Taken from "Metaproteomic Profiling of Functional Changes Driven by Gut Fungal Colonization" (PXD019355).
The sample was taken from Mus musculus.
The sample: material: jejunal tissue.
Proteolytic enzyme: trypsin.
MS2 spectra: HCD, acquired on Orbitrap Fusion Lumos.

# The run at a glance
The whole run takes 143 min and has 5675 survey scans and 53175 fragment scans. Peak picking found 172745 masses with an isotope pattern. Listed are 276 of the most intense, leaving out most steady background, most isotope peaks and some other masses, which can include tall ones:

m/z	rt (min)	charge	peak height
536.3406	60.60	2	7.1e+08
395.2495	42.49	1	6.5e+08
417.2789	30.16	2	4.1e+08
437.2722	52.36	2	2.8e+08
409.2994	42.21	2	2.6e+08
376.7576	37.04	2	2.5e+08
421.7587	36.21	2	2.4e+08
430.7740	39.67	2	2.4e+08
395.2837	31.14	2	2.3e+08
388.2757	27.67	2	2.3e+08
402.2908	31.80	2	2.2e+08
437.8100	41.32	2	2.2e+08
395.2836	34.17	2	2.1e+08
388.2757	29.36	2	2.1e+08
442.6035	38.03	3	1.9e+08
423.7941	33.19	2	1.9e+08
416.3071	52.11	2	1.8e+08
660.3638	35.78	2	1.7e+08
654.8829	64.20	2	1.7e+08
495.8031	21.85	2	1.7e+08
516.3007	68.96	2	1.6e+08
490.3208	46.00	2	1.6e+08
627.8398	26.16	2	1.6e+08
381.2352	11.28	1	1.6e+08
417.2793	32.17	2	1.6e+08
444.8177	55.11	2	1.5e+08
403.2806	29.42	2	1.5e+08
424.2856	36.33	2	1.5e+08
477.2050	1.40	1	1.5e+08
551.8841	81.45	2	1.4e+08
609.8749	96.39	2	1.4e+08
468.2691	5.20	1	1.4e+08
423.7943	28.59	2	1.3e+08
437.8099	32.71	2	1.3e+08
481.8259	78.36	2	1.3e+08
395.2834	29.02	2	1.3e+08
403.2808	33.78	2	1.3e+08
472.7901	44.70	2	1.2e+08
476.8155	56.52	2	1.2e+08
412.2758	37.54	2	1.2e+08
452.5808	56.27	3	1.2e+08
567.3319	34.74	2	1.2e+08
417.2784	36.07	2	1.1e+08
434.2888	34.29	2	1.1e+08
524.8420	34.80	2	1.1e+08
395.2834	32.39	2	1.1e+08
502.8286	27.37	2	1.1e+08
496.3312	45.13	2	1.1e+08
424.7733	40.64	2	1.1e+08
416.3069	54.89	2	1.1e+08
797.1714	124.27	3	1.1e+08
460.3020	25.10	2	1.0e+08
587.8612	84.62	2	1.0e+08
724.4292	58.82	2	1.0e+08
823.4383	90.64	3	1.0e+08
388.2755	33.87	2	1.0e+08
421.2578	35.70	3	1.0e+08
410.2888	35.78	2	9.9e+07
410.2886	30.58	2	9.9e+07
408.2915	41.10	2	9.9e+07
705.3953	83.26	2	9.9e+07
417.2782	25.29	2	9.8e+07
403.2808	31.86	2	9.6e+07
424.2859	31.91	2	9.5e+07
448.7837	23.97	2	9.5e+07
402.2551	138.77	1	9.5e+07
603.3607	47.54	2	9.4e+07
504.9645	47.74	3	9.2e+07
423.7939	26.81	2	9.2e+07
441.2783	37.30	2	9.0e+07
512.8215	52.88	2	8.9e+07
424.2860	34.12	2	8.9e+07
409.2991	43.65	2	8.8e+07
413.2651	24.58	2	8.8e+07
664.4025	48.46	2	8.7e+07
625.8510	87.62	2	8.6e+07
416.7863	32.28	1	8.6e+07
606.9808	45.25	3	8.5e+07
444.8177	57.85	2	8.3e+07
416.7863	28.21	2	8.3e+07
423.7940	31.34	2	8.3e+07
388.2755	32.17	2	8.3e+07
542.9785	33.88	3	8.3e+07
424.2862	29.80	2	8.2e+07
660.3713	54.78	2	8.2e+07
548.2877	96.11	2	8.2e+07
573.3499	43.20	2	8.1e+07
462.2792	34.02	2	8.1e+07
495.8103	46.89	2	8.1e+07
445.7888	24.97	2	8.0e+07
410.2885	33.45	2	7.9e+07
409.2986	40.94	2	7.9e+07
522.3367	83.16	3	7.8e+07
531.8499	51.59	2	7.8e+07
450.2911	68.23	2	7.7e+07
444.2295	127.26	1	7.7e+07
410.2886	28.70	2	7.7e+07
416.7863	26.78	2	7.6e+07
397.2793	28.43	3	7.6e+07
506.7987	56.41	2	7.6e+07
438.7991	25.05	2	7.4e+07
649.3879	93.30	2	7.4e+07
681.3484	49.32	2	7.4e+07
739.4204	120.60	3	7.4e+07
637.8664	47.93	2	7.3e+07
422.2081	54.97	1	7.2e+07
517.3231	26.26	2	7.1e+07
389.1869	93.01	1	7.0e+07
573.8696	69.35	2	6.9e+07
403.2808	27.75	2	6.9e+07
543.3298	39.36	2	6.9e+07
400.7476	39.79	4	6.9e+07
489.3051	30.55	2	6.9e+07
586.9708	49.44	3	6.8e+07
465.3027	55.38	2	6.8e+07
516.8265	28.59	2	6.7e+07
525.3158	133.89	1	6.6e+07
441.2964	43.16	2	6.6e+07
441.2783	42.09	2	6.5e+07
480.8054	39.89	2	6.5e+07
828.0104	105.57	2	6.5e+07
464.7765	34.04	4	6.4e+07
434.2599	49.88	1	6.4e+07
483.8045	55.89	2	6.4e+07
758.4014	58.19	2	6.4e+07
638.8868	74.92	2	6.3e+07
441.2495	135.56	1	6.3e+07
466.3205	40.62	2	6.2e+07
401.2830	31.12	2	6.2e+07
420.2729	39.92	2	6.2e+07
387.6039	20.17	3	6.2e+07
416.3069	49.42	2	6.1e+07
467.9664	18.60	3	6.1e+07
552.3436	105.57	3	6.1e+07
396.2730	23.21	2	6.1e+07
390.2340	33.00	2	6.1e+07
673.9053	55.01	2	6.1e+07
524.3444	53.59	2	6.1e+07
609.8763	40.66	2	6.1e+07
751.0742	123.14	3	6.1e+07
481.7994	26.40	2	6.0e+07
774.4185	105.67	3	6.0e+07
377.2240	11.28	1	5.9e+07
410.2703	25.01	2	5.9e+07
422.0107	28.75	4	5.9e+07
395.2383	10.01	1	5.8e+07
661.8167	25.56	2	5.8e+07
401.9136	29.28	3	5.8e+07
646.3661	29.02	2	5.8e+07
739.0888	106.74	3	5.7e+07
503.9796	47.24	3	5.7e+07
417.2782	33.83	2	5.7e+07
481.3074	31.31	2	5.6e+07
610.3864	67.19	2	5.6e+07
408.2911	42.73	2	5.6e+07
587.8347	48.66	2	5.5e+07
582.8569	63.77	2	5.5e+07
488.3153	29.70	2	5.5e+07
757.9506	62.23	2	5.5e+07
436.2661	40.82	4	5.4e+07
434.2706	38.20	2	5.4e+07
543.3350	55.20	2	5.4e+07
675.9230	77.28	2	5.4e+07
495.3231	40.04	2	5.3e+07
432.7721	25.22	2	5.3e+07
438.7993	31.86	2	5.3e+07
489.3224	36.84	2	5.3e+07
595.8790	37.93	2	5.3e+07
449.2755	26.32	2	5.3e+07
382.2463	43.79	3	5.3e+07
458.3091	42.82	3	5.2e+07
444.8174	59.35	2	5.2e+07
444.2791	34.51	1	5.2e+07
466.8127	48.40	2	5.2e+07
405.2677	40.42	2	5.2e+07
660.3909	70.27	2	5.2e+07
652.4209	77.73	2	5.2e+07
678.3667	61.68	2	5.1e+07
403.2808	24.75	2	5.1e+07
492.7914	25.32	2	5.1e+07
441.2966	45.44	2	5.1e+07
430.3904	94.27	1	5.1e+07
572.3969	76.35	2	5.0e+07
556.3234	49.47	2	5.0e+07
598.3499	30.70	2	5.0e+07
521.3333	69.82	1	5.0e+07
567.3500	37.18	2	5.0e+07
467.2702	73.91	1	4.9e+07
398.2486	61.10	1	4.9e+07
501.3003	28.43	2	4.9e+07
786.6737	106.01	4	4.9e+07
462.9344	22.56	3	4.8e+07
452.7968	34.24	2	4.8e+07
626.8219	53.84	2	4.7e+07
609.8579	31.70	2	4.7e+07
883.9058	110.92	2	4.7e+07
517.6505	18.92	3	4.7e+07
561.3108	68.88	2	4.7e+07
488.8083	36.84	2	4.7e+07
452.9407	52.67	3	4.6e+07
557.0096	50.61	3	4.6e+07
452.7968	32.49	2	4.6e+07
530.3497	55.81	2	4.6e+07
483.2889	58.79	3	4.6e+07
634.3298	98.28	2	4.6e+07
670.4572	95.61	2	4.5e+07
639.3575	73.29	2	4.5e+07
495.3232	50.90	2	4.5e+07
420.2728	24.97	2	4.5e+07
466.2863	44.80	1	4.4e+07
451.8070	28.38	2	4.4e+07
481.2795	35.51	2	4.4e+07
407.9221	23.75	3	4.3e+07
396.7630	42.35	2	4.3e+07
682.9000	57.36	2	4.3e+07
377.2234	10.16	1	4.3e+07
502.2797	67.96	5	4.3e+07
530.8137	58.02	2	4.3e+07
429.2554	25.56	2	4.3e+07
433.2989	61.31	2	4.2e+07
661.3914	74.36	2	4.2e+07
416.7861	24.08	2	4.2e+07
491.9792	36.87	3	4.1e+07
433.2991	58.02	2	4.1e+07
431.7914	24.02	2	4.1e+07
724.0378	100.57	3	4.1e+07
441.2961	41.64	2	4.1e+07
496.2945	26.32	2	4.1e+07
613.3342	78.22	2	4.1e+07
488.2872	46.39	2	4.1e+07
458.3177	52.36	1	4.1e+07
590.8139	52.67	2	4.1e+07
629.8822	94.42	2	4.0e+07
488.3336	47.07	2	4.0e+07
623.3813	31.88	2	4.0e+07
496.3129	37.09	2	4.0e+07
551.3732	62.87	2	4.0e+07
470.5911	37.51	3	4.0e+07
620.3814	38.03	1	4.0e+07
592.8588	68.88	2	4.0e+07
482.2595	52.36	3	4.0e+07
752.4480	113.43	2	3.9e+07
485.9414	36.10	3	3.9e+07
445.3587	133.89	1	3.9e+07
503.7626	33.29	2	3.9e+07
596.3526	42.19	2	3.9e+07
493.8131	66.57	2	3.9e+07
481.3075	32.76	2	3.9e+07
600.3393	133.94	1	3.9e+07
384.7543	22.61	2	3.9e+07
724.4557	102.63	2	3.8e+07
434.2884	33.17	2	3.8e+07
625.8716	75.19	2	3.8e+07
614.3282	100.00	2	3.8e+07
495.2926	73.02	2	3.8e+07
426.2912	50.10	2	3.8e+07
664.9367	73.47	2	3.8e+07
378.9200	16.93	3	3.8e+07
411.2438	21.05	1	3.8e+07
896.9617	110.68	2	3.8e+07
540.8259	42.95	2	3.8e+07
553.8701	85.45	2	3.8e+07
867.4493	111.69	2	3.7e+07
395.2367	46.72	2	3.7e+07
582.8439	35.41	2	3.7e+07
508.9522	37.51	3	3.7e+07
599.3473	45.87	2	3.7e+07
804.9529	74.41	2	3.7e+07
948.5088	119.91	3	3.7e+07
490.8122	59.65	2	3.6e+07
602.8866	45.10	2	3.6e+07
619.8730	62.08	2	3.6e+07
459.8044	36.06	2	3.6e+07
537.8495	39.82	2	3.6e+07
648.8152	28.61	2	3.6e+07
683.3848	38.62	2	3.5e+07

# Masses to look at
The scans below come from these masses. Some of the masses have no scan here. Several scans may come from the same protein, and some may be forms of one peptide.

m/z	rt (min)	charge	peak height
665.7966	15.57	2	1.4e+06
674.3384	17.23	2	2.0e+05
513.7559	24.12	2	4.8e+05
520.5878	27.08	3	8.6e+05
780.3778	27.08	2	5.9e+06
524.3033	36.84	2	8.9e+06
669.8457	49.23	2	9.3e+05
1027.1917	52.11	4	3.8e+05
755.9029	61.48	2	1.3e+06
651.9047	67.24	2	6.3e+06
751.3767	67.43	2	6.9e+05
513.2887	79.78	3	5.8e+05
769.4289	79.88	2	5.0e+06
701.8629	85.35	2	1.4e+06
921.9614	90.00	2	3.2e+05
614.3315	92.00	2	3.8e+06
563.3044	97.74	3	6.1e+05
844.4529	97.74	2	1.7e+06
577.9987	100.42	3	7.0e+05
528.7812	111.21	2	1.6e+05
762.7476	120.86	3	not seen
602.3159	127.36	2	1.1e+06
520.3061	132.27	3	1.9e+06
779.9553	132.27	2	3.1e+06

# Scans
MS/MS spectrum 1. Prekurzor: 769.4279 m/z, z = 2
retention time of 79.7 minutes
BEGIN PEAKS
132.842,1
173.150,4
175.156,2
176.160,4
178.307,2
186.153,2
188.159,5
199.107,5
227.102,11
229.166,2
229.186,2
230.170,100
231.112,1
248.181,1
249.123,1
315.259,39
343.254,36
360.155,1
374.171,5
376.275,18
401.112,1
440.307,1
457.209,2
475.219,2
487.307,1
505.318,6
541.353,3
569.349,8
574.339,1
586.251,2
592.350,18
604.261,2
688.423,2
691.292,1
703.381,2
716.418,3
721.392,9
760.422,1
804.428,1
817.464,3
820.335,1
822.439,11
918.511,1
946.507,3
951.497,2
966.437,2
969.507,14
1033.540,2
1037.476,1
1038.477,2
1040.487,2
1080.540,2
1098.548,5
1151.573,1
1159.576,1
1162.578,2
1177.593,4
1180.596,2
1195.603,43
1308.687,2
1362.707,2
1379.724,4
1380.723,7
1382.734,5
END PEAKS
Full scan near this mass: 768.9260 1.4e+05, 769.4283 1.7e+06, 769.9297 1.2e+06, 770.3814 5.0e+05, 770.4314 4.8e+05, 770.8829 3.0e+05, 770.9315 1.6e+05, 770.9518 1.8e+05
Fragment matches: 376.275 (y1) | 505.318 (y2) | 592.350 (y3) | 721.392 (y4) | 822.439 (y5) | 969.507 (y6) | 1098.548 (y7) | 1195.603 (y8) | 343.254 (b1) | 440.307 (b2) | 569.349 (b3) | 716.418 (b4) | 817.464 (b5) | 946.507 (b6) | 1033.540 (b7) | 1162.578 (b8) | 487.307 (y2-H2O) | 574.339 (y3-H2O) | 703.381 (y4-H2O) | 804.428 (y5-H2O) | 951.497 (y6-H2O) | 1080.540 (y7-H2O) | 1177.593 (y8-H2O) | 315.259 (a1) | 541.353 (a3) | 688.423 (a4) | 918.511 (a6) | 760.422 (parent-H2O(2+)) | 199.107 (int(PE-CO)) | 227.102 (int(PE)) | 231.112 (int(FT-H2O)) | 249.123 (int(FT)) | 374.171 (int(PEF)) | 475.219 (int(PEFT)) | 604.261 (int(PEFTE)) | 691.292 (int(PEFTES)) | 230.170 (tag ion)
Top candidate: [TMT6plex]-LPEFTESEK[TMT6plex]
Chance of being right: 0.99

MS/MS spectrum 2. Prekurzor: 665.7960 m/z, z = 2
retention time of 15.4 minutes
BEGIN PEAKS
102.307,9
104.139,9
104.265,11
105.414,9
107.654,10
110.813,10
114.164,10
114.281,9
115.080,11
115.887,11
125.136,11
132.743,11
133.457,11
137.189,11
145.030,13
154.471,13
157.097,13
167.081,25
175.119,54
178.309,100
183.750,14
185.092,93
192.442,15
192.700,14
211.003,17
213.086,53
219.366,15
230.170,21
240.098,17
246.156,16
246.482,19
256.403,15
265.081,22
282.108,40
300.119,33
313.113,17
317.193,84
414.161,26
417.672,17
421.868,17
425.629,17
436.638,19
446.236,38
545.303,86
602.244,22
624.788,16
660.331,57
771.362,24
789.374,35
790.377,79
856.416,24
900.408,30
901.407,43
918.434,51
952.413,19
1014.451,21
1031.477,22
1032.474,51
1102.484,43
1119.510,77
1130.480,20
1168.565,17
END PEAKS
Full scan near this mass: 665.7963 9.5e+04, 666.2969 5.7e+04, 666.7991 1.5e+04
Fragment matches: 175.119 (y1) | 246.156 (y2) | 317.193 (y3) | 446.236 (y4) | 545.303 (y5) | 660.331 (y6) | 789.374 (y7) | 1031.477 (y9) | 213.086 (b2) | 300.119 (b3) | 414.161 (b4) | 771.362 (y7-H2O) | 900.408 (y8-NH3) | 1014.451 (y9-NH3) | 282.108 (b3-H2O) | 185.092 (a2)
Top candidate: DPSNQEDVEAAR
Chance of being right: 0.99

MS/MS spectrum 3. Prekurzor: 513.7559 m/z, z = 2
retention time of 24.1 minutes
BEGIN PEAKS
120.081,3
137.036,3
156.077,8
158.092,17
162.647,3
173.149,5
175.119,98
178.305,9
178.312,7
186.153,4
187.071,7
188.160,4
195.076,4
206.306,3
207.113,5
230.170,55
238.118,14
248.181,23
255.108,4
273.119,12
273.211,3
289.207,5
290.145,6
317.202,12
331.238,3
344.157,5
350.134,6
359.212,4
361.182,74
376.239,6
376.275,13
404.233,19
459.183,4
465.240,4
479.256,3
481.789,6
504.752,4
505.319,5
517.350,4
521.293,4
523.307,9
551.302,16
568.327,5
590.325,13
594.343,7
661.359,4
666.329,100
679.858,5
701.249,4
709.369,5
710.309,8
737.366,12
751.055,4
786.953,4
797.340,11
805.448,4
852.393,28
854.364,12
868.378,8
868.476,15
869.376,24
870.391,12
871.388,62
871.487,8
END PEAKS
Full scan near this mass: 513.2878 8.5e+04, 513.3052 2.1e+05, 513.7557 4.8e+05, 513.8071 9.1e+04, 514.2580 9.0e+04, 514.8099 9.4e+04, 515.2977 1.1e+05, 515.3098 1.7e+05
Fragment matches: 175.119 (y1) | 290.145 (y2) | 361.182 (y3) | 710.309 (y6) | 317.202 (b1) | 404.233 (b2) | 551.302 (b3) | 666.329 (b4) | 737.366 (b5) | 852.393 (b6) | 158.092 (y1-NH3) | 273.119 (y2-NH3) | 344.157 (y3-NH3) | 459.183 (y4-NH3) | 289.207 (a1) | 376.239 (a2) | 523.307 (a3) | 709.369 (a5) | 504.752 (parent-H2O(2+)) | 187.071 (int(DA)) | 350.134 (int(SFD)) | 120.081 (imm F) | 230.170 (tag ion)
Top candidate: [TMT6plex]-SSFDADR
Chance of being right: 0.99

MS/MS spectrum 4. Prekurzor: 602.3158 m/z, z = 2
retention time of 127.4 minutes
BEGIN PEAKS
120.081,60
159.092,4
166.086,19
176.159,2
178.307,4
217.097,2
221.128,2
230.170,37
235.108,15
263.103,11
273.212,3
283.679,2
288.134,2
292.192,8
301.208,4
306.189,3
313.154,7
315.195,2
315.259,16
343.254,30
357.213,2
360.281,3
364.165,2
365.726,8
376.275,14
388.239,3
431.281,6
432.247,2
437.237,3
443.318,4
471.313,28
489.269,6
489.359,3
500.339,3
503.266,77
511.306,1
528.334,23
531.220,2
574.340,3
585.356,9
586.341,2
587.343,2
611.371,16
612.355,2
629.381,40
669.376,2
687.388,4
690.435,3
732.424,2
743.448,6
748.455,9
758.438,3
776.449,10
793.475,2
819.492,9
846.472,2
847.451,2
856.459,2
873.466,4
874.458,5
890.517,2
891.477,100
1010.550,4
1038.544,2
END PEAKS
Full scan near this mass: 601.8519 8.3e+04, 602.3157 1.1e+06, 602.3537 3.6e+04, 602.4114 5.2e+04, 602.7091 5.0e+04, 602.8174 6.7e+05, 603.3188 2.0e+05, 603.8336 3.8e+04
Fragment matches: 166.086 (y1) | 313.154 (y2) | 343.254 (b1) | 471.313 (b2) | 528.334 (b3) | 629.381 (b4) | 776.449 (b5) | 891.477 (b6) | 1038.544 (b7) | 511.306 (b3-NH3) | 611.371 (b4-H2O) | 612.355 (b4-NH3) | 758.438 (b5-H2O) | 873.466 (b6-H2O) | 874.458 (b6-NH3) | 315.259 (a1) | 443.318 (a2) | 500.339 (a3) | 748.455 (a5) | 1010.550 (a7) | 235.108 (int(FD-CO)) | 263.103 (int(FD)) | 120.081 (imm F) | 230.170 (tag ion)
Top candidate: [TMT6plex]-IQGTFDFF
Chance of being right: 0.99

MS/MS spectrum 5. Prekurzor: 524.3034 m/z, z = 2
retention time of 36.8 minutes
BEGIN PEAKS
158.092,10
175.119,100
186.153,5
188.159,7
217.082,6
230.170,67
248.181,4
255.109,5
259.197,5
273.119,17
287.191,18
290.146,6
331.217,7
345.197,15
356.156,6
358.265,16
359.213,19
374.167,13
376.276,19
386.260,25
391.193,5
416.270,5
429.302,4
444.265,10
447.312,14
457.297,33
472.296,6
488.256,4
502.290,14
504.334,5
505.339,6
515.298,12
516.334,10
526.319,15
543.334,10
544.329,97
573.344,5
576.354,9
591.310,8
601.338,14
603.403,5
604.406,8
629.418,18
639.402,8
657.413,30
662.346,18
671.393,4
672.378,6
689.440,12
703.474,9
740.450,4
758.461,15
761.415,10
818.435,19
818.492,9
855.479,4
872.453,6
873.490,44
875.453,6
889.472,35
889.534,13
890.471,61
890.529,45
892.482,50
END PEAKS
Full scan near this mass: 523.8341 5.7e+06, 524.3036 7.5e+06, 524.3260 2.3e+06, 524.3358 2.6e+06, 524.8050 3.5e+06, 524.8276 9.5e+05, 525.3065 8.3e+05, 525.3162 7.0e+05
Fragment matches: 175.119 (y1) | 290.146 (y2) | 391.193 (y3) | 591.310 (y5) | 662.346 (y6) | 761.415 (y7) | 287.191 (b1) | 386.260 (b2) | 457.297 (b3) | 544.329 (b4) | 657.413 (b5) | 758.461 (b6) | 873.490 (b7) | 158.092 (y1-NH3) | 273.119 (y2-NH3) | 374.167 (y3-NH3) | 526.319 (b4-H2O) | 639.402 (b5-H2O) | 740.450 (b6-H2O) | 855.479 (b7-H2O) | 259.197 (a1) | 358.265 (a2) | 429.302 (a3) | 516.334 (a4) | 629.418 (a5) | 515.298 (parent-H2O(2+)) | 217.082 (int(TD)) | 230.170 (tag ion)
Top candidate: [TMT6plex]-GVASITDR
Chance of being right: 0.99

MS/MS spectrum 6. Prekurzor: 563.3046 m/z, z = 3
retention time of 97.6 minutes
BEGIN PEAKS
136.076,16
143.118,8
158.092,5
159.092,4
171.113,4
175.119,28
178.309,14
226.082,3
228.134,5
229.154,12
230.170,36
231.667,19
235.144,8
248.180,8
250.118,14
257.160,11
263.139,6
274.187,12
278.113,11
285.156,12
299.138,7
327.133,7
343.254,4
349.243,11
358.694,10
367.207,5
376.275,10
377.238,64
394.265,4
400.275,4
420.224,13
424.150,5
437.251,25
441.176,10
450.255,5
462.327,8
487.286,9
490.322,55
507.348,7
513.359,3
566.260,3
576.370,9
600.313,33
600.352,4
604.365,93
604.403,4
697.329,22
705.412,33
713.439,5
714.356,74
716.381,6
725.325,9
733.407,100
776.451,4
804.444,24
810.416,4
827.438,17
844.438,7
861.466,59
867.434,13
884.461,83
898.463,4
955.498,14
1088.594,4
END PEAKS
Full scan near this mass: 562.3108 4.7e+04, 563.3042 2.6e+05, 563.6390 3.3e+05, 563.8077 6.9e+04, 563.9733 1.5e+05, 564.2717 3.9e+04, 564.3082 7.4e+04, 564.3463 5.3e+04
Fragment matches: 175.119 (y1) | 274.187 (y2) | 437.251 (y3) | 600.313 (y4) | 714.356 (y5) | 827.438 (y6) | 884.461 (y7) | 955.498 (y8) | 377.238 (b1) | 490.322 (b2) | 604.365 (b3) | 733.407 (b4) | 804.444 (b5) | 861.466 (b6) | 1088.594 (b8) | 158.092 (y1-NH3) | 257.160 (y2-NH3) | 420.224 (y3-NH3) | 697.329 (y5-NH3) | 810.416 (y6-NH3) | 867.434 (y7-NH3) | 716.381 (b4-NH3) | 844.438 (b6-NH3) | 349.243 (a1) | 462.327 (a2) | 576.370 (a3) | 705.412 (a4) | 776.451 (a5) | 143.118 (int(GL-CO)) | 171.113 (int(GL)) | 228.134 (int(IN)) | 235.144 (int(YV-CO)) | 250.118 (int(NY-CO)) | 263.139 (int(YV)) | 278.113 (int(NY)) | 285.156 (int(GLN)) | 299.138 (int(YY-CO)) | 327.133 (int(YY)) | 441.176 (int(NYY)) | 136.076 (imm Y) | 230.170 (tag ion)
Top candidate: [TMT6plex]-FINEAGLNYYVR
Chance of being right: 0.99

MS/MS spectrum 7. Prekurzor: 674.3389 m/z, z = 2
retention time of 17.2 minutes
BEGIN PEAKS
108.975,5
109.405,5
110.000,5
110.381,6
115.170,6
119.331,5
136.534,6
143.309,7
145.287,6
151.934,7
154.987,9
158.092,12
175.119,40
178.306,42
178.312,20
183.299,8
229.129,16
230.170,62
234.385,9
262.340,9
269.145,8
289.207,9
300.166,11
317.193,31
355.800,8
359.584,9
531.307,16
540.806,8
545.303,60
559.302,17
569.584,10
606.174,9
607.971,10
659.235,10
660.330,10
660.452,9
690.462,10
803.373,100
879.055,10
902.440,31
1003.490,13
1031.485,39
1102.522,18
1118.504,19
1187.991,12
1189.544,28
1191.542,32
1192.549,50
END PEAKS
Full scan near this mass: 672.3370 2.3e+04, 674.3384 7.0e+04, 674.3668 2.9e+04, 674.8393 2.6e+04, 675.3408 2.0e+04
Compared with scan 2, this peptide measures about 17.09 Da heavier. Shared peaks include that scan's y1, y3, y5 and y6.
Fragment matches: 175.119 (y1) | 317.193 (y3) | 545.303 (y5) | 660.330 (y6) | 559.302 (b3) | 803.373 (b5) | 902.440 (b6) | 1031.485 (b7) | 1102.522 (b8) | 158.092 (y1-NH3) | 229.129 (y2-NH3) | 300.166 (y3-NH3) | 289.207 (a1) | 531.307 (a3) | 1003.490 (a7) | 230.170 (tag ion)
Top candidate: [TMT6plex]-SNQEDVEAAR
Chance of being right: 0.99

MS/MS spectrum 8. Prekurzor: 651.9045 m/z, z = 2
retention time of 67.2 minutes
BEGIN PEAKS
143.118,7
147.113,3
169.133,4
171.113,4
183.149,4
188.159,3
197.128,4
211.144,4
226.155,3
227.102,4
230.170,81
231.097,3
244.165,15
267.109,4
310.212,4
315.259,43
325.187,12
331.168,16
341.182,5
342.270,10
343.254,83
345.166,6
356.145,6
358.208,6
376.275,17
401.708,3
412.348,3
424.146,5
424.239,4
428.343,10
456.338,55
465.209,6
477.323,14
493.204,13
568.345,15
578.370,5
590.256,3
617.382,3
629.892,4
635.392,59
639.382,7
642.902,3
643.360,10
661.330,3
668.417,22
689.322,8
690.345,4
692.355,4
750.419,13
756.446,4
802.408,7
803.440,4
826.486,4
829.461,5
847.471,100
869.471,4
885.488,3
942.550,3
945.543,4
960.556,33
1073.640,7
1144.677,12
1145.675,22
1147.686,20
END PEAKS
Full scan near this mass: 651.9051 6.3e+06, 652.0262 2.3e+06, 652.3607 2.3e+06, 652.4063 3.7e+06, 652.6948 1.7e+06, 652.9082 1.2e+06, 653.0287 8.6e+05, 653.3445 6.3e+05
Fragment matches: 376.275 (y1) | 477.323 (y2) | 578.370 (y3) | 635.392 (y4) | 750.419 (y5) | 847.471 (y6) | 424.239 (y6(2+)) | 960.556 (y7) | 343.254 (b1) | 456.338 (b2) | 668.417 (b4) | 826.486 (b6) | 617.382 (y4-H2O) | 829.461 (y6-H2O) | 942.550 (y7-H2O) | 315.259 (a1) | 428.343 (a2) | 642.902 (parent-H2O(2+)) | 183.149 (int(LP-CO)) | 211.144 (int(LP)) | 230.170 (tag ion)
Top candidate: [TMT6plex]-ILPDGTTK[TMT6plex]
Chance of being right: 0.99

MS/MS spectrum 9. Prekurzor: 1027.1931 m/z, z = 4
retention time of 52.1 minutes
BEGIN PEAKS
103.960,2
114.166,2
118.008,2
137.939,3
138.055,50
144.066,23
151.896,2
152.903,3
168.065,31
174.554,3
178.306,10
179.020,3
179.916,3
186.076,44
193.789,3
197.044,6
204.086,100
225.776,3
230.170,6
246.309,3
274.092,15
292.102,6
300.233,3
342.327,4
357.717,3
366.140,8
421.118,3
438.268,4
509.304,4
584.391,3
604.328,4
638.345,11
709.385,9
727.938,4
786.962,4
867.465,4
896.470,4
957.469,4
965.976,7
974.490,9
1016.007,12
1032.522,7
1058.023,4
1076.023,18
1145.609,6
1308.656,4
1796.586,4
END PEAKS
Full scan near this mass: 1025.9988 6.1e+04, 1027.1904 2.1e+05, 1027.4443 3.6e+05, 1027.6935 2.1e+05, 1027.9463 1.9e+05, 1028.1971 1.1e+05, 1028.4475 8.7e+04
Fragment matches: 438.268 (b2) | 509.304 (b3) | 638.345 (b4) | 709.385 (b5) | 1032.522 (b7) | 1145.609 (b8) | 138.055 (HexNAc fragment) | 144.066 (HexNAc fragment) | 168.065 (HexNAc-2H2O) | 186.076 (HexNAc-H2O) | 204.086 (HexNAc) | 274.092 (NeuAc-H2O) | 292.102 (NeuAc) | 366.140 (HexHexNAc) | 974.490 (Y0(2+)) | 1076.023 (Y1(2+)) | 230.170 (tag ion)
Top candidate: [TMT6plex]-AHAEAWHLYN[Glycan:HexNAc6Hex4NeuAc1]STYR
Chance of being right: 0.90

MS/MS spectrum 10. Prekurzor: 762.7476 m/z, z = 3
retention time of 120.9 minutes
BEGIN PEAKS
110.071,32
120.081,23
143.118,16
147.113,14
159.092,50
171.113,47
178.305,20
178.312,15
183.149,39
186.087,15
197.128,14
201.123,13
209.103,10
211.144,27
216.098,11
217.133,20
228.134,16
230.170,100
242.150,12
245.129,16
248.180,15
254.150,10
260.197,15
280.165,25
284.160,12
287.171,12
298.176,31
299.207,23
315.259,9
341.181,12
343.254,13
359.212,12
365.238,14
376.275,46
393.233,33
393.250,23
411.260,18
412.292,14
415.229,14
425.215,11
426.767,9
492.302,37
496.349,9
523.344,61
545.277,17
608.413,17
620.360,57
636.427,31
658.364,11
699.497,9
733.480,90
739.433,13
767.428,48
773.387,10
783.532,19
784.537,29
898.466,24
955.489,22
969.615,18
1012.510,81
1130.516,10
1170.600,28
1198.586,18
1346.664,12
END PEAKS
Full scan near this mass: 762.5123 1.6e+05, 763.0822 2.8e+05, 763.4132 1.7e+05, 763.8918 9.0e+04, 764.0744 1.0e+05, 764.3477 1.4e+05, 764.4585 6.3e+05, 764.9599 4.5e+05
Fragment matches: 376.275 (y1) | 523.344 (y2) | 636.427 (y3) | 733.480 (y4) | 393.233 (b1) | 492.302 (b2) | 620.360 (b3) | 767.428 (b4) | 898.466 (b5) | 955.489 (b6) | 1012.510 (b7) | 1198.586 (b8) | 365.238 (a1) | 739.433 (a4) | 1170.600 (a8) | 183.149 (int(PI-CO)) | 209.103 (int(AH)) | 211.144 (int(PI)) | 228.134 (int(VQ)) | 110.071 (imm H) | 120.081 (imm F) | 159.092 (imm W) | 230.170 (tag ion)
Top candidate: [TMT6plex]-YVQFMGGWFAHPIFK[TMT6plex]
Chance of being right: 0.99

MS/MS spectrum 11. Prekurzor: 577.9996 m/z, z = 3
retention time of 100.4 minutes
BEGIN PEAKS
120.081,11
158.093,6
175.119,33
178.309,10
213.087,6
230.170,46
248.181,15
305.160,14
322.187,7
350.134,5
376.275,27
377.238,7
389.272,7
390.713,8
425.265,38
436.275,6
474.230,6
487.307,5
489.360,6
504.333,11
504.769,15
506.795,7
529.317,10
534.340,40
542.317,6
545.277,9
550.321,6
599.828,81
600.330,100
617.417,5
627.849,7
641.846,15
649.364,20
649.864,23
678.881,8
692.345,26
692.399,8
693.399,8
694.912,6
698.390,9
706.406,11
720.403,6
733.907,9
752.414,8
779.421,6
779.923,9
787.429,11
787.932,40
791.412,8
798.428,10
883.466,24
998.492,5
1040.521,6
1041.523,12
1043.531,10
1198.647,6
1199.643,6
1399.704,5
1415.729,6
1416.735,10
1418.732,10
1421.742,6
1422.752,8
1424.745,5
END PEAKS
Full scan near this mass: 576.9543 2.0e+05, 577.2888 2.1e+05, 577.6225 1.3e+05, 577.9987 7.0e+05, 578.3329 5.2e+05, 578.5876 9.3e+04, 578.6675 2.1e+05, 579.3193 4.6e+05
Fragment matches: 175.119 (y1) | 322.187 (y2) | 534.340 (y4) | 649.364 (y5) | 720.403 (y6) | 883.466 (y7) | 998.492 (y8) | 377.238 (b1) | 425.265 (b3(2+)) | 506.795 (b4(2+)) | 542.317 (b5(2+)) | 1198.647 (b6) | 599.828 (b6(2+)) | 158.093 (y1-NH3) | 305.160 (y2-NH3) | 350.134 (int(DYA)) | 120.081 (imm F) | 230.170 (tag ion) | 600.330 (b6(2+) M+1) | 1199.643 (b6 M+1)
Top candidate: [TMT6plex]-FK[TMT6plex]DYADVLFR
Chance of being right: 0.99

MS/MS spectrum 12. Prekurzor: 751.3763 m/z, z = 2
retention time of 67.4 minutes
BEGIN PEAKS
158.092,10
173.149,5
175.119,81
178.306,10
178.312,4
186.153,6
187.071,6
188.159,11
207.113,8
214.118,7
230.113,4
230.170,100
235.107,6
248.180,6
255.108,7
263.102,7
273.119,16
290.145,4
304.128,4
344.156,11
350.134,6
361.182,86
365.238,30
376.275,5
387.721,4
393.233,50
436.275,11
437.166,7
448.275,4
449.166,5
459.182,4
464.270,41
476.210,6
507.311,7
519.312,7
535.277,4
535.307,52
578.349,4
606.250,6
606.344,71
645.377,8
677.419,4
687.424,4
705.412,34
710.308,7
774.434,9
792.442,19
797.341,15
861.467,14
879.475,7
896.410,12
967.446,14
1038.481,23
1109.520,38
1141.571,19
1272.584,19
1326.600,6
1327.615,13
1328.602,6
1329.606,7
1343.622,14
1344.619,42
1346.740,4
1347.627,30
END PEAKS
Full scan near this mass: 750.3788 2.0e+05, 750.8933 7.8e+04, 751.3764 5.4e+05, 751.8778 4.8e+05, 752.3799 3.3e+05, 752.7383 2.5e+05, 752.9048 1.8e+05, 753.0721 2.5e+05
Compared with scan 3, this peptide measures about 475.24 Da heavier. Shared peaks include scan 3's y1, y2, y3 and y6. Moved by the same mass: scan 3's b1 to 792.442 (b6 here), b2 to 879.475 (b7 here), b4 to 1141.571 (b9 here).
Fragment matches: 175.119 (y1) | 290.145 (y2) | 361.182 (y3) | 476.210 (y4) | 710.308 (y6) | 797.341 (y7) | 896.410 (y8) | 967.446 (y9) | 1038.481 (y10) | 1109.520 (y11) | 393.233 (b1) | 464.270 (b2) | 535.307 (b3) | 606.344 (b4) | 705.412 (b5) | 792.442 (b6) | 879.475 (b7) | 1141.571 (b9) | 158.092 (y1-NH3) | 273.119 (y2-NH3) | 344.156 (y3-NH3) | 459.182 (y4-NH3) | 606.250 (y5-NH3) | 774.434 (b6-H2O) | 861.467 (b7-H2O) | 365.238 (a1) | 436.275 (a2) | 507.311 (a3) | 578.349 (a4) | 677.419 (a5) | 187.071 (int(DA)) | 207.113 (int(SF-CO)) | 214.118 (int(AAA)) | 235.107 (int(SF)) | 263.102 (int(FD)) | 350.134 (int(SFD)) | 437.166 (int(SSFD)) | 449.166 (int(FDAD)) | 230.170 (tag ion)
Top candidate: [TMT6plex]-YAAAVSSFDADR
Chance of being right: 0.99

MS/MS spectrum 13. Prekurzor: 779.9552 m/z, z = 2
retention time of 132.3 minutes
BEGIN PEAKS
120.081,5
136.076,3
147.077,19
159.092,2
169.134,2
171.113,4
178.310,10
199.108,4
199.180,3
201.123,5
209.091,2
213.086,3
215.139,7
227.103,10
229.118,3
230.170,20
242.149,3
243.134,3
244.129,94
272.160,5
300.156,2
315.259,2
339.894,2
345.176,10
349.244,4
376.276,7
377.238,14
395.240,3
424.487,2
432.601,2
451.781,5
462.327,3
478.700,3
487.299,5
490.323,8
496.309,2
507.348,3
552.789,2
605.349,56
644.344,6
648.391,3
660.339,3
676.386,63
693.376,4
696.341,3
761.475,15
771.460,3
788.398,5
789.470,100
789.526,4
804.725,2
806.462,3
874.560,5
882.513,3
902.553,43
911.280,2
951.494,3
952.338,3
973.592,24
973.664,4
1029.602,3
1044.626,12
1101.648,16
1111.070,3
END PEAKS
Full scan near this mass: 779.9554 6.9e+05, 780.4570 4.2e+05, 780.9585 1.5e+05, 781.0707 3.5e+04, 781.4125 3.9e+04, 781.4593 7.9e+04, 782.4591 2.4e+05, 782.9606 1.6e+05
Fragment matches: 147.077 (y1) | 244.129 (y2) | 345.176 (y3) | 377.238 (b1) | 490.323 (b2) | 605.349 (b3) | 676.386 (b4) | 789.470 (b5) | 902.553 (b6) | 973.592 (b7) | 1044.626 (b8) | 1101.648 (b9) | 227.103 (y2-NH3) | 771.460 (b5-H2O) | 349.244 (a1) | 462.327 (a2) | 648.391 (a4) | 761.475 (a5) | 874.560 (a6) | 171.113 (int(GI)) | 199.108 (int(TP)) | 201.123 (int(ID-CO)) | 215.139 (int(IT)) | 229.118 (int(ID)) | 242.149 (int(AGI)) | 272.160 (int(GIT)) | 300.156 (int(IDA)) | 120.081 (imm F) | 230.170 (tag ion)
Top candidate: [TMT6plex]-FIDALLAAGITPQ
Chance of being right: 0.99

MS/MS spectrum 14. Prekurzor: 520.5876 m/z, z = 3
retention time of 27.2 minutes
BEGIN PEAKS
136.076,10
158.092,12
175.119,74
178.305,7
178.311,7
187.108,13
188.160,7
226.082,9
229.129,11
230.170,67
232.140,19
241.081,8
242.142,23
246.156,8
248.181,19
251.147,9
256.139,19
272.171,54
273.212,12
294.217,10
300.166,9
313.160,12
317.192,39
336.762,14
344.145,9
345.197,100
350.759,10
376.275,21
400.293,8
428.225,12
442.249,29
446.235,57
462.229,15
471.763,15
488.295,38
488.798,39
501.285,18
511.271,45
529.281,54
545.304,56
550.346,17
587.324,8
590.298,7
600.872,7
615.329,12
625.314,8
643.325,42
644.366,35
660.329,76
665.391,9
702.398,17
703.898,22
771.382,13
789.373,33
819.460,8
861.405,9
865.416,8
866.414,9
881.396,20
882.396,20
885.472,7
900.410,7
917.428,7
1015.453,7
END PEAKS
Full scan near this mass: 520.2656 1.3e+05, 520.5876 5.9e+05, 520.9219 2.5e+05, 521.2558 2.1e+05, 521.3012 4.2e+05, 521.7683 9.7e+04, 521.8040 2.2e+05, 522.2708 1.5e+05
Compared with scan 2, the neutral mass is about 229.16 Da heavier. Shared peaks include that scan's y1, y2, y3, y4, y5, y6 and y7. Shifted by that mass: scan 2's b2 to 442.249, b3 to 529.281, b4 to 643.325.
Fragment matches: 175.119 (y1) | 246.156 (y2) | 317.192 (y3) | 446.235 (y4) | 545.304 (y5) | 660.329 (y6) | 789.373 (y7) | 917.428 (y8) | 345.197 (b1) | 442.249 (b2) | 529.281 (b3) | 643.325 (b4) | 771.382 (b5) | 1015.453 (b7) | 158.092 (y1-NH3) | 229.129 (y2-NH3) | 300.166 (y3-NH3) | 428.225 (y4-H2O) | 511.271 (b3-H2O) | 625.314 (b4-H2O) | 501.285 (a3) | 615.329 (a4) | 344.145 (int(EDV)) | 230.170 (tag ion)
Top candidate: [TMT6plex]-DPSNQEDVEAAR
Chance of being right: 0.99

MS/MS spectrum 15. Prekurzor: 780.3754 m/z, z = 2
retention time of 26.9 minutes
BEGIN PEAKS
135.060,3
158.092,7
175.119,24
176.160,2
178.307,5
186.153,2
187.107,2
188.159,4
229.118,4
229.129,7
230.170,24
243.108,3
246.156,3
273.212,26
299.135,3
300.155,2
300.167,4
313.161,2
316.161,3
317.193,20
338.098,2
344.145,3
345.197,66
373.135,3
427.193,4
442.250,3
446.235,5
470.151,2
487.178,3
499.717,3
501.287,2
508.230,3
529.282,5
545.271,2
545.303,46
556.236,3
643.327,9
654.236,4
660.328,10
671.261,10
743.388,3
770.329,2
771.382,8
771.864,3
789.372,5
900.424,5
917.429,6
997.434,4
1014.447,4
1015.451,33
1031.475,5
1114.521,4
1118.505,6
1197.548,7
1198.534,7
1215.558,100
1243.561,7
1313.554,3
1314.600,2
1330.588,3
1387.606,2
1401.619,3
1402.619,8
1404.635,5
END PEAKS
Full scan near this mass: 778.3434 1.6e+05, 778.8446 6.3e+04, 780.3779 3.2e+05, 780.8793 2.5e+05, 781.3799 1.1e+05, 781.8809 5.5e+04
The same neutral mass as scan 14, at another charge and at about the same time. Shared peaks include that scan's y1, y2, y3, y4, y5, y6, y7 and y8.
Fragment matches: 175.119 (y1) | 246.156 (y2) | 317.193 (y3) | 446.235 (y4) | 545.303 (y5) | 660.328 (y6) | 789.372 (y7) | 917.429 (y8) | 1031.475 (y9) | 1118.505 (y10) | 1215.558 (y11) | 345.197 (b1) | 442.250 (b2) | 529.282 (b3) | 643.327 (b4) | 771.382 (b5) | 900.424 (b6) | 1015.451 (b7) | 1114.521 (b8) | 1243.561 (b9) | 1314.600 (b10) | 158.092 (y1-NH3) | 229.129 (y2-NH3) | 300.167 (y3-NH3) | 1014.447 (y9-NH3) | 1197.548 (y11-H2O) | 1198.534 (y11-NH3) | 997.434 (b7-H2O) | 501.287 (a3) | 743.388 (a5) | 771.864 (parent-NH3(2+)) | 229.118 (int(VE)) | 243.108 (int(NQ)) | 299.135 (int(PSN)) | 300.155 (int(VEA)) | 344.145 (int(EDV)) | 373.135 (int(QED)) | 427.193 (int(PSNQ)) | 487.178 (int(NQED)) | 556.236 (int(PSNQE)) | 671.261 (int(PSNQED)) | 230.170 (tag ion)
Top candidate: [TMT6plex]-DPSNQEDVEAAR
Chance of being right: 0.99

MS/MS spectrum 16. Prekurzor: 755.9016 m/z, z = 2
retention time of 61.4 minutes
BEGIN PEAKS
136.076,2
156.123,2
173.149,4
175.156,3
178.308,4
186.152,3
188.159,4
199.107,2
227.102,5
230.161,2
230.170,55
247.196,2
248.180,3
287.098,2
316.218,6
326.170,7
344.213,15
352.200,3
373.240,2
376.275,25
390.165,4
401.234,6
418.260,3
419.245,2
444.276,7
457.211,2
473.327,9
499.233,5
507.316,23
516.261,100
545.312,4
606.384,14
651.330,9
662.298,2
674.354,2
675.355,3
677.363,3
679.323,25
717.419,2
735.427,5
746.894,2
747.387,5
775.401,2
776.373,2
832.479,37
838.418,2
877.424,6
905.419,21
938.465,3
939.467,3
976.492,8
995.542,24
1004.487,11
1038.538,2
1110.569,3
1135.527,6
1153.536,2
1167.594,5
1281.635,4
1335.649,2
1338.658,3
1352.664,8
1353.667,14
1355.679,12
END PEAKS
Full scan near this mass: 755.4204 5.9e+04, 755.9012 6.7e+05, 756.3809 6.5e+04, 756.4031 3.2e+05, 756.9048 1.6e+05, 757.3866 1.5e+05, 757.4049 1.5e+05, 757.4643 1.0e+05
Fragment matches: 376.275 (y1) | 507.316 (y2) | 606.384 (y3) | 735.427 (y4) | 832.479 (y5) | 995.542 (y6) | 1110.569 (y7) | 1167.594 (y8) | 344.213 (b1) | 401.234 (b2) | 516.261 (b3) | 679.323 (b4) | 776.373 (b5) | 905.419 (b6) | 1004.487 (b7) | 1135.527 (b8) | 717.419 (y4-H2O) | 499.233 (b3-NH3) | 662.298 (b4-NH3) | 316.218 (a1) | 373.240 (a2) | 651.330 (a4) | 877.424 (a6) | 976.492 (a7) | 746.894 (parent-H2O(2+)) | 747.387 (parent-NH3(2+)) | 199.107 (int(PE-CO)) | 227.102 (int(PE)) | 326.170 (int(PEV)) | 390.165 (int(YPE)) | 457.211 (int(PEVM)) | 136.076 (imm Y) | 230.170 (tag ion)
Top candidate: [TMT6plex]-NGDYPEVMK[TMT6plex]
Chance of being right: 0.99

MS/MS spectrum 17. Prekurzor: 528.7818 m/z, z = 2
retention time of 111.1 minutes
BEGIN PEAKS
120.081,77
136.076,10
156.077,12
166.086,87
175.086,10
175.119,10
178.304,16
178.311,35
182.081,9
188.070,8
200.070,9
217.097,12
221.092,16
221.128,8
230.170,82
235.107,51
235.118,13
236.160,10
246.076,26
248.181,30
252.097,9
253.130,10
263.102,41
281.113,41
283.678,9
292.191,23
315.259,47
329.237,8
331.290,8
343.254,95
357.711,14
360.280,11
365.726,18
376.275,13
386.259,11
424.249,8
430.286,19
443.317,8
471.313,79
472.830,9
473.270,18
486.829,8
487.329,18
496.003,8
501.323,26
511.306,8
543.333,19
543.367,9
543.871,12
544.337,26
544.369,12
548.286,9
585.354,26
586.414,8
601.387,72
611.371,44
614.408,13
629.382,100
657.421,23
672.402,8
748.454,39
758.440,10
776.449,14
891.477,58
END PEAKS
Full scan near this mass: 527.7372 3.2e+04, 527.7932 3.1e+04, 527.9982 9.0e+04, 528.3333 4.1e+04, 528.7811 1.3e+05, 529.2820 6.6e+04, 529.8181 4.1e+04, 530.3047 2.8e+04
Relative to scan 4, the neutral mass is about 147.07 Da lighter. Shared peaks include that scan's b1, b2, b4, b5, b6 and y1.
Fragment matches: 166.086 (y1) | 281.113 (y2) | 343.254 (b1) | 471.313 (b2) | 629.382 (b4) | 776.449 (b5) | 891.477 (b6) | 263.102 (y2-H2O) | 511.306 (b3-NH3) | 611.371 (b4-H2O) | 758.440 (b5-H2O) | 315.259 (a1) | 443.317 (a2) | 601.387 (a4) | 748.454 (a5) | 120.081 (imm F) | 230.170 (tag ion)
Top candidate: [TMT6plex]-IQGTFDF
Chance of being right: 0.95

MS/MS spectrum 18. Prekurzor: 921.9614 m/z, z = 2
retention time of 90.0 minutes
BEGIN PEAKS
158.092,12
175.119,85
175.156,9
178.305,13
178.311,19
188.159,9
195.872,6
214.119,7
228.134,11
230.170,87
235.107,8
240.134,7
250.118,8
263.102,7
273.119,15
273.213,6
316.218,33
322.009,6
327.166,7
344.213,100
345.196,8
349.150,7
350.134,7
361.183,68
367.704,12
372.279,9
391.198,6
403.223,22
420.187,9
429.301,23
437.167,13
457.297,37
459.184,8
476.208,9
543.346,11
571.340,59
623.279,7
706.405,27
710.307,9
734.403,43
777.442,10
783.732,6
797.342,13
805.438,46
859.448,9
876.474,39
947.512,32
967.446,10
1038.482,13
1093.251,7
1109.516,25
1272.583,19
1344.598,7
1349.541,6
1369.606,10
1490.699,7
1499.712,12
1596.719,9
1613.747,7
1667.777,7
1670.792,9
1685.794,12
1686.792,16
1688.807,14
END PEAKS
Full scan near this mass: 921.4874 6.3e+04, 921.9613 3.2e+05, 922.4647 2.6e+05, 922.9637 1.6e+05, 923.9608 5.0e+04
Relative to scan 12, the neutral mass is about 341.17 Da heavier. The peaks in common include that scan's y1, y3, y4, y6, y7, y9, y10 and y11. Moved by the same mass: that scan's b1 to 734.403 (b4 here), b2 to 805.438 (b5 here), b3 to 876.474 (b6 here), b4 to 947.512 (b7 here).
Fragment matches: 175.119 (y1) | 361.183 (y3) | 476.208 (y4) | 623.279 (y5) | 710.307 (y6) | 797.342 (y7) | 967.446 (y9) | 1038.482 (y10) | 1109.516 (y11) | 1272.583 (y12) | 1499.712 (y14) | 344.213 (b1) | 457.297 (b2) | 571.340 (b3) | 734.403 (b4) | 805.438 (b5) | 876.474 (b6) | 947.512 (b7) | 158.092 (y1-NH3) | 273.119 (y2-NH3) | 459.184 (y4-NH3) | 1369.606 (y13-NH3) | 859.448 (b6-NH3) | 316.218 (a1) | 429.301 (a2) | 543.346 (a3) | 706.405 (a4) | 777.442 (a5) | 214.119 (int(AAA)) | 228.134 (int(LN)) | 235.107 (int(YA)) | 263.102 (int(FD)) | 349.150 (int(NYA)) | 350.134 (int(SFD)) | 391.198 (int(LNY)) | 420.187 (int(NYAA)) | 437.167 (int(SSFD)) | 230.170 (tag ion)
Top candidate: [TMT6plex]-NLNYAAAVSSFDADR
Chance of being right: 0.99

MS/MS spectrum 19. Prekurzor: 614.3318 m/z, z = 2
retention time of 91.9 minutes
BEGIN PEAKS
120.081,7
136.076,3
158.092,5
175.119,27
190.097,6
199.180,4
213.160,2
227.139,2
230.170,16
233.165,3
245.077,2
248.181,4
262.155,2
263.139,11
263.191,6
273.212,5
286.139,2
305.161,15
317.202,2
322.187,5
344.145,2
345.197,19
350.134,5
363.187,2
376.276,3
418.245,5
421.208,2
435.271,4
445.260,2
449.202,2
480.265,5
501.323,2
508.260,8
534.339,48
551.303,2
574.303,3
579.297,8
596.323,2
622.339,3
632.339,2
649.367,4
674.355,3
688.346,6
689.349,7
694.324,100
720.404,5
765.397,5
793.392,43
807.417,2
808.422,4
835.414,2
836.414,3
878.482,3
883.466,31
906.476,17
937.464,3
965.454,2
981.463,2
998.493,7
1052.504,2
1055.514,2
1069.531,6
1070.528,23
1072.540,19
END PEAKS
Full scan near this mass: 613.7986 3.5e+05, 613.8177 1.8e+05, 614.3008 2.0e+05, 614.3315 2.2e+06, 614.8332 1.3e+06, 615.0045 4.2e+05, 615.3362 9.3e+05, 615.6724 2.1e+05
Relative to scan 11, this peptide measures about 504.33 Da lighter. The peaks in common include scan 11's y1, y2, y4, y5, y6 and y7. Moved by the same mass: scan 11's b6 to 694.324 (b4 here).
Fragment matches: 175.119 (y1) | 322.187 (y2) | 435.271 (y3) | 534.339 (y4) | 649.367 (y5) | 720.404 (y6) | 883.466 (y7) | 345.197 (b1) | 508.260 (b2) | 579.297 (b3) | 694.324 (b4) | 793.392 (b5) | 906.476 (b6) | 158.092 (y1-NH3) | 305.161 (y2-NH3) | 418.245 (y3-NH3) | 632.339 (y5-NH3) | 317.202 (a1) | 480.265 (a2) | 551.303 (a3) | 765.397 (a5) | 878.482 (a6) | 213.160 (int(VL)) | 286.139 (int(ADV)) | 350.134 (int(YAD)) | 449.202 (int(YADV)) | 120.081 (imm F) | 136.076 (imm Y) | 230.170 (tag ion)
Top candidate: [TMT6plex]-DYADVLFR
Chance of being right: 0.99

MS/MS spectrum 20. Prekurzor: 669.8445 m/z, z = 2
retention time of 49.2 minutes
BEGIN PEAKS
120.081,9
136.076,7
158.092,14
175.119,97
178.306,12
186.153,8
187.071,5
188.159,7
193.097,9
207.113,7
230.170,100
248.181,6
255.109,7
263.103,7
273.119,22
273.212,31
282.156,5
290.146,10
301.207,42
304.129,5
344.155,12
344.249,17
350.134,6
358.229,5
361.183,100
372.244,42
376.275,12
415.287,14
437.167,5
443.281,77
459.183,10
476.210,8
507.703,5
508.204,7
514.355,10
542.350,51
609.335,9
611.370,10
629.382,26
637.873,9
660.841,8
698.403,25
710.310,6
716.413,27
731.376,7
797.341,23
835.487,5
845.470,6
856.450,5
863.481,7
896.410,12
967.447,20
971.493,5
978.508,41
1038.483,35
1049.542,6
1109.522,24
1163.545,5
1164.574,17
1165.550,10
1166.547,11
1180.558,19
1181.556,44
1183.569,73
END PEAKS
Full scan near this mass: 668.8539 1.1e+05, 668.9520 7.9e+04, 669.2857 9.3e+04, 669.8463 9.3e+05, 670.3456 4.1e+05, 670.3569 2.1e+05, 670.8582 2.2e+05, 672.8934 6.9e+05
Against scan 12, this peptide measures about 163.06 Da lighter. The peaks in common include that scan's y2, y3, y4, y6, y7, y8, y9 and y10. Shifted by that mass: scan 12's b2 to 301.207 (b1 here), b3 to 372.244 (b2 here), b4 to 443.281 (b3 here), b5 to 542.350 (b4 here), b6 to 629.382 (b5 here).
Fragment matches: 175.119 (y1) | 290.146 (y2) | 361.183 (y3) | 476.210 (y4) | 710.310 (y6) | 797.341 (y7) | 896.410 (y8) | 967.447 (y9) | 1038.483 (y10) | 301.207 (b1) | 372.244 (b2) | 443.281 (b3) | 542.350 (b4) | 629.382 (b5) | 716.413 (b6) | 863.481 (b7) | 978.508 (b8) | 1049.542 (b9) | 1164.574 (b10) | 158.092 (y1-NH3) | 273.119 (y2-NH3) | 344.155 (y3-NH3) | 459.183 (y4-NH3) | 611.370 (b5-H2O) | 698.403 (b6-H2O) | 845.470 (b7-H2O) | 273.212 (a1) | 344.249 (a2) | 415.287 (a3) | 514.355 (a4) | 835.487 (a7) | 660.841 (parent-H2O(2+)) | 187.071 (int(DA)) | 263.103 (int(FD)) | 350.134 (int(SFD)) | 437.167 (int(SSFD)) | 120.081 (imm F) | 230.170 (tag ion)
Top candidate: [TMT6plex]-AAAVSSFDADR
Chance of being right: 0.99

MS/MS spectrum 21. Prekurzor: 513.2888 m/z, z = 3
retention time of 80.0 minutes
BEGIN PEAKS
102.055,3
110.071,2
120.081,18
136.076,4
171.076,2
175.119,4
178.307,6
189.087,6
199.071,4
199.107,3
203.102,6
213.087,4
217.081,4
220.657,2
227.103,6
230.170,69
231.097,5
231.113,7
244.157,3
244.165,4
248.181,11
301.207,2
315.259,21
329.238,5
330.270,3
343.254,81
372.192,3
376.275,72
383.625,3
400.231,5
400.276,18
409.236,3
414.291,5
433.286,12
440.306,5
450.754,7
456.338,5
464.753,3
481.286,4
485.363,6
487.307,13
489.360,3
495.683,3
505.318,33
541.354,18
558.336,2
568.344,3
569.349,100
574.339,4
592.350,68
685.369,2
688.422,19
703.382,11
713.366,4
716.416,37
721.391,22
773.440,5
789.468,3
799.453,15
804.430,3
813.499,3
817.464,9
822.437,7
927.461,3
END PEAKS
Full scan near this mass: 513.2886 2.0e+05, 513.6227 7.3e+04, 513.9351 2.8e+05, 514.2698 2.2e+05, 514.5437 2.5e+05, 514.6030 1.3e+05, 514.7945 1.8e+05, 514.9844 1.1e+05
The same neutral mass as scan 1, in a different charge state and at about the same time. Shared peaks include scan 1's b3, b4, b5, y1, y2, y3, y4 and y5.
Fragment matches: 376.275 (y1) | 505.318 (y2) | 592.350 (y3) | 721.391 (y4) | 822.437 (y5) | 343.254 (b1) | 440.306 (b2) | 569.349 (b3) | 716.416 (b4) | 817.464 (b5) | 487.307 (y2-H2O) | 244.157 (y2-H2O(2+)) | 574.339 (y3-H2O) | 703.382 (y4-H2O) | 804.430 (y5-H2O) | 799.453 (b5-H2O) | 315.259 (a1) | 541.354 (a3) | 688.422 (a4) | 789.468 (a5) | 189.087 (int(ES-CO)) | 199.071 (int(ES-H2O)) | 199.107 (int(PE-CO)) | 203.102 (int(TE-CO)) | 213.087 (int(TE-H2O)) | 217.081 (int(ES)) | 227.103 (int(PE)) | 231.097 (int(TE)) | 102.055 (imm E) | 120.081 (imm F) | 230.170 (tag ion)
Top candidate: [TMT6plex]-LPEFTESEK[TMT6plex]
Chance of being right: 0.99

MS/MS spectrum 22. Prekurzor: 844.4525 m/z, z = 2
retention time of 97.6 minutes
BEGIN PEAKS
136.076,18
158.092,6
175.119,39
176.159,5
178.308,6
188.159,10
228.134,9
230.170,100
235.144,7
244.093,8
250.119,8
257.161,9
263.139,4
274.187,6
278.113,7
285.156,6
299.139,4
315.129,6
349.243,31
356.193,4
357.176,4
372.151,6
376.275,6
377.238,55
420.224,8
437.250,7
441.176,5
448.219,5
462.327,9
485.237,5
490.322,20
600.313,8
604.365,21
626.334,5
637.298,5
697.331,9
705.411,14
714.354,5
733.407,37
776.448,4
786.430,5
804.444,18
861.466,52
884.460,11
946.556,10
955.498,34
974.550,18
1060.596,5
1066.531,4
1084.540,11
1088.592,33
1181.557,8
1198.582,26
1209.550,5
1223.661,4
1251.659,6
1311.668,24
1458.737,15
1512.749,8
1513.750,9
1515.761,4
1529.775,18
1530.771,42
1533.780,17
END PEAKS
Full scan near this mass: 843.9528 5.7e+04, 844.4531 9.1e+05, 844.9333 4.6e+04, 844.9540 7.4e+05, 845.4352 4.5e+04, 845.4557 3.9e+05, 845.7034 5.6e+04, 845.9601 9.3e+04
The same neutral mass as scan 6, in a different charge state and at about the same time. Recurring here: scan 6's b8, y1, y2, y3, y4, y5, y7 and y8.
Fragment matches: 175.119 (y1) | 274.187 (y2) | 437.250 (y3) | 600.313 (y4) | 714.354 (y5) | 884.460 (y7) | 955.498 (y8) | 1084.540 (y9) | 1198.582 (y10) | 1311.668 (y11) | 377.238 (b1) | 490.322 (b2) | 604.365 (b3) | 733.407 (b4) | 804.444 (b5) | 861.466 (b6) | 974.550 (b7) | 1088.592 (b8) | 1251.659 (b9) | 158.092 (y1-NH3) | 257.161 (y2-NH3) | 420.224 (y3-NH3) | 697.331 (y5-NH3) | 1066.531 (y9-H2O) | 1181.557 (y10-NH3) | 786.430 (b5-H2O) | 349.243 (a1) | 462.327 (a2) | 705.411 (a4) | 776.448 (a5) | 946.556 (a7) | 1060.596 (a8) | 1223.661 (a9) | 228.134 (int(IN)) | 235.144 (int(YV-CO)) | 244.093 (int(NE)) | 250.119 (int(NY-CO)) | 263.139 (int(YV)) | 278.113 (int(NY)) | 285.156 (int(GLN)) | 315.129 (int(NEA)) | 356.193 (int(AGLN)) | 357.176 (int(INE)) | 372.151 (int(NEAG)) | 441.176 (int(NYY)) | 448.219 (int(GLNY)) | 136.076 (imm Y) | 230.170 (tag ion)
Top candidate: [TMT6plex]-FINEAGLNYYVR
Chance of being right: 0.99

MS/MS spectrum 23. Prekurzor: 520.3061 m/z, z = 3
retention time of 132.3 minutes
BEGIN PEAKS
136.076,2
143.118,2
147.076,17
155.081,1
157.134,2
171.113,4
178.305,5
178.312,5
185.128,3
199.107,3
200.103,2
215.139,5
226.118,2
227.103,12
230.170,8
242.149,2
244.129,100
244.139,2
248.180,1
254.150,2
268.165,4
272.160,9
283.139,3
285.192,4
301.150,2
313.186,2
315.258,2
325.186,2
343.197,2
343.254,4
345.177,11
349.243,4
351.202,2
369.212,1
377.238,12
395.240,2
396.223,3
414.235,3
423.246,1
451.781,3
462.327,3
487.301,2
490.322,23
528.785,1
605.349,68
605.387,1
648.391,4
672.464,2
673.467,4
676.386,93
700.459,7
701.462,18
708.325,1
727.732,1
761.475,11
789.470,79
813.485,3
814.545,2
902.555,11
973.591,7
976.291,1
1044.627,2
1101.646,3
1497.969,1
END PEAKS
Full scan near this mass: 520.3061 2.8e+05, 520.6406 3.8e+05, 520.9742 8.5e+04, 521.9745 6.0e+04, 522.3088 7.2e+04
The same neutral mass as scan 13, in a different charge state and at about the same time. The peaks in common include that scan's b5, b6, b7, b8, b9, y1, y2 and y3.
Fragment matches: 147.076 (y1) | 244.129 (y2) | 345.177 (y3) | 377.238 (b1) | 490.322 (b2) | 605.349 (b3) | 676.386 (b4) | 789.470 (b5) | 902.555 (b6) | 973.591 (b7) | 1044.627 (b8) | 1101.646 (b9) | 226.118 (y2-H2O) | 227.103 (y2-NH3) | 349.243 (a1) | 462.327 (a2) | 648.391 (a4) | 761.475 (a5) | 143.118 (int(GI-CO)) | 157.134 (int(AL-CO)) | 171.113 (int(GI)) | 185.128 (int(AL)) | 199.107 (int(TP)) | 200.103 (int(AAG)) | 215.139 (int(IT)) | 242.149 (int(AGI)) | 254.150 (int(GIT-H2O)) | 272.160 (int(GIT)) | 313.186 (int(LAAG)) | 343.197 (int(AGIT)) | 369.212 (int(GITP)) | 230.170 (tag ion)
Top candidate: [TMT6plex]-FIDALLAAGITPQ
Chance of being right: 0.99

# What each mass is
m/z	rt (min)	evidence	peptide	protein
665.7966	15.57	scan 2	DPSNQEDVEAAR	Lct
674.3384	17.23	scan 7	[TMT6plex]-SNQEDVEAAR	Lct
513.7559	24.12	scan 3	[TMT6plex]-SSFDADR	Lct
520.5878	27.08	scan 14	[TMT6plex]-DPSNQEDVEAAR	Lct
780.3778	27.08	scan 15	[TMT6plex]-DPSNQEDVEAAR	Lct
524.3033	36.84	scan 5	[TMT6plex]-GVASITDR	Lct
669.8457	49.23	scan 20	[TMT6plex]-AAAVSSFDADR	Lct
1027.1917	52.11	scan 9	[TMT6plex]-AHAEAWHLYN[Glycan:HexNAc6Hex4NeuAc1]STYR	Lct
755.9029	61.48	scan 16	[TMT6plex]-NGDYPEVMK[TMT6plex]	Lct
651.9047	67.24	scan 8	[TMT6plex]-ILPDGTTK[TMT6plex]	Lct
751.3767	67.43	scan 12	[TMT6plex]-YAAAVSSFDADR	Lct
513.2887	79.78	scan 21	[TMT6plex]-LPEFTESEK[TMT6plex]	Lct
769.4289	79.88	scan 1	[TMT6plex]-LPEFTESEK[TMT6plex]	Lct
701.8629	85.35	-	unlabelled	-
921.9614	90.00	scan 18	[TMT6plex]-NLNYAAAVSSFDADR	Lct
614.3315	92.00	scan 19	[TMT6plex]-DYADVLFR	Lct
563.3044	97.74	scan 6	[TMT6plex]-FINEAGLNYYVR	Lct
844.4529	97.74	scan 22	[TMT6plex]-FINEAGLNYYVR	Lct
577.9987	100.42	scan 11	[TMT6plex]-FK[TMT6plex]DYADVLFR	Lct
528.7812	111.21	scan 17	[TMT6plex]-IQGTFDF	Lct
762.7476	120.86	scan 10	[TMT6plex]-YVQFMGGWFAHPIFK[TMT6plex]	Lct
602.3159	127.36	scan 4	[TMT6plex]-IQGTFDFF	Lct
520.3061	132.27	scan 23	[TMT6plex]-FIDALLAAGITPQ	Lct
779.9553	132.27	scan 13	[TMT6plex]-FIDALLAAGITPQ	Lct

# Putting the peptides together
- Scans 1, 2, 3, 4, 5, 6, 7, 8, 9, 10, 11, 12, 13, 14, 15, 16, 17, 18, 19, 20, 21, 22 and 23: 18 peptides of Lactase/phlorizin hydrolase (Lct, F8VPT3). These scans cover residues 1460-1492, 1519-1528, 1578-1591, 1611-1622, 1624-1647, 1664-1672, 1675-1682 and 1694-1716 of its 1931 residues.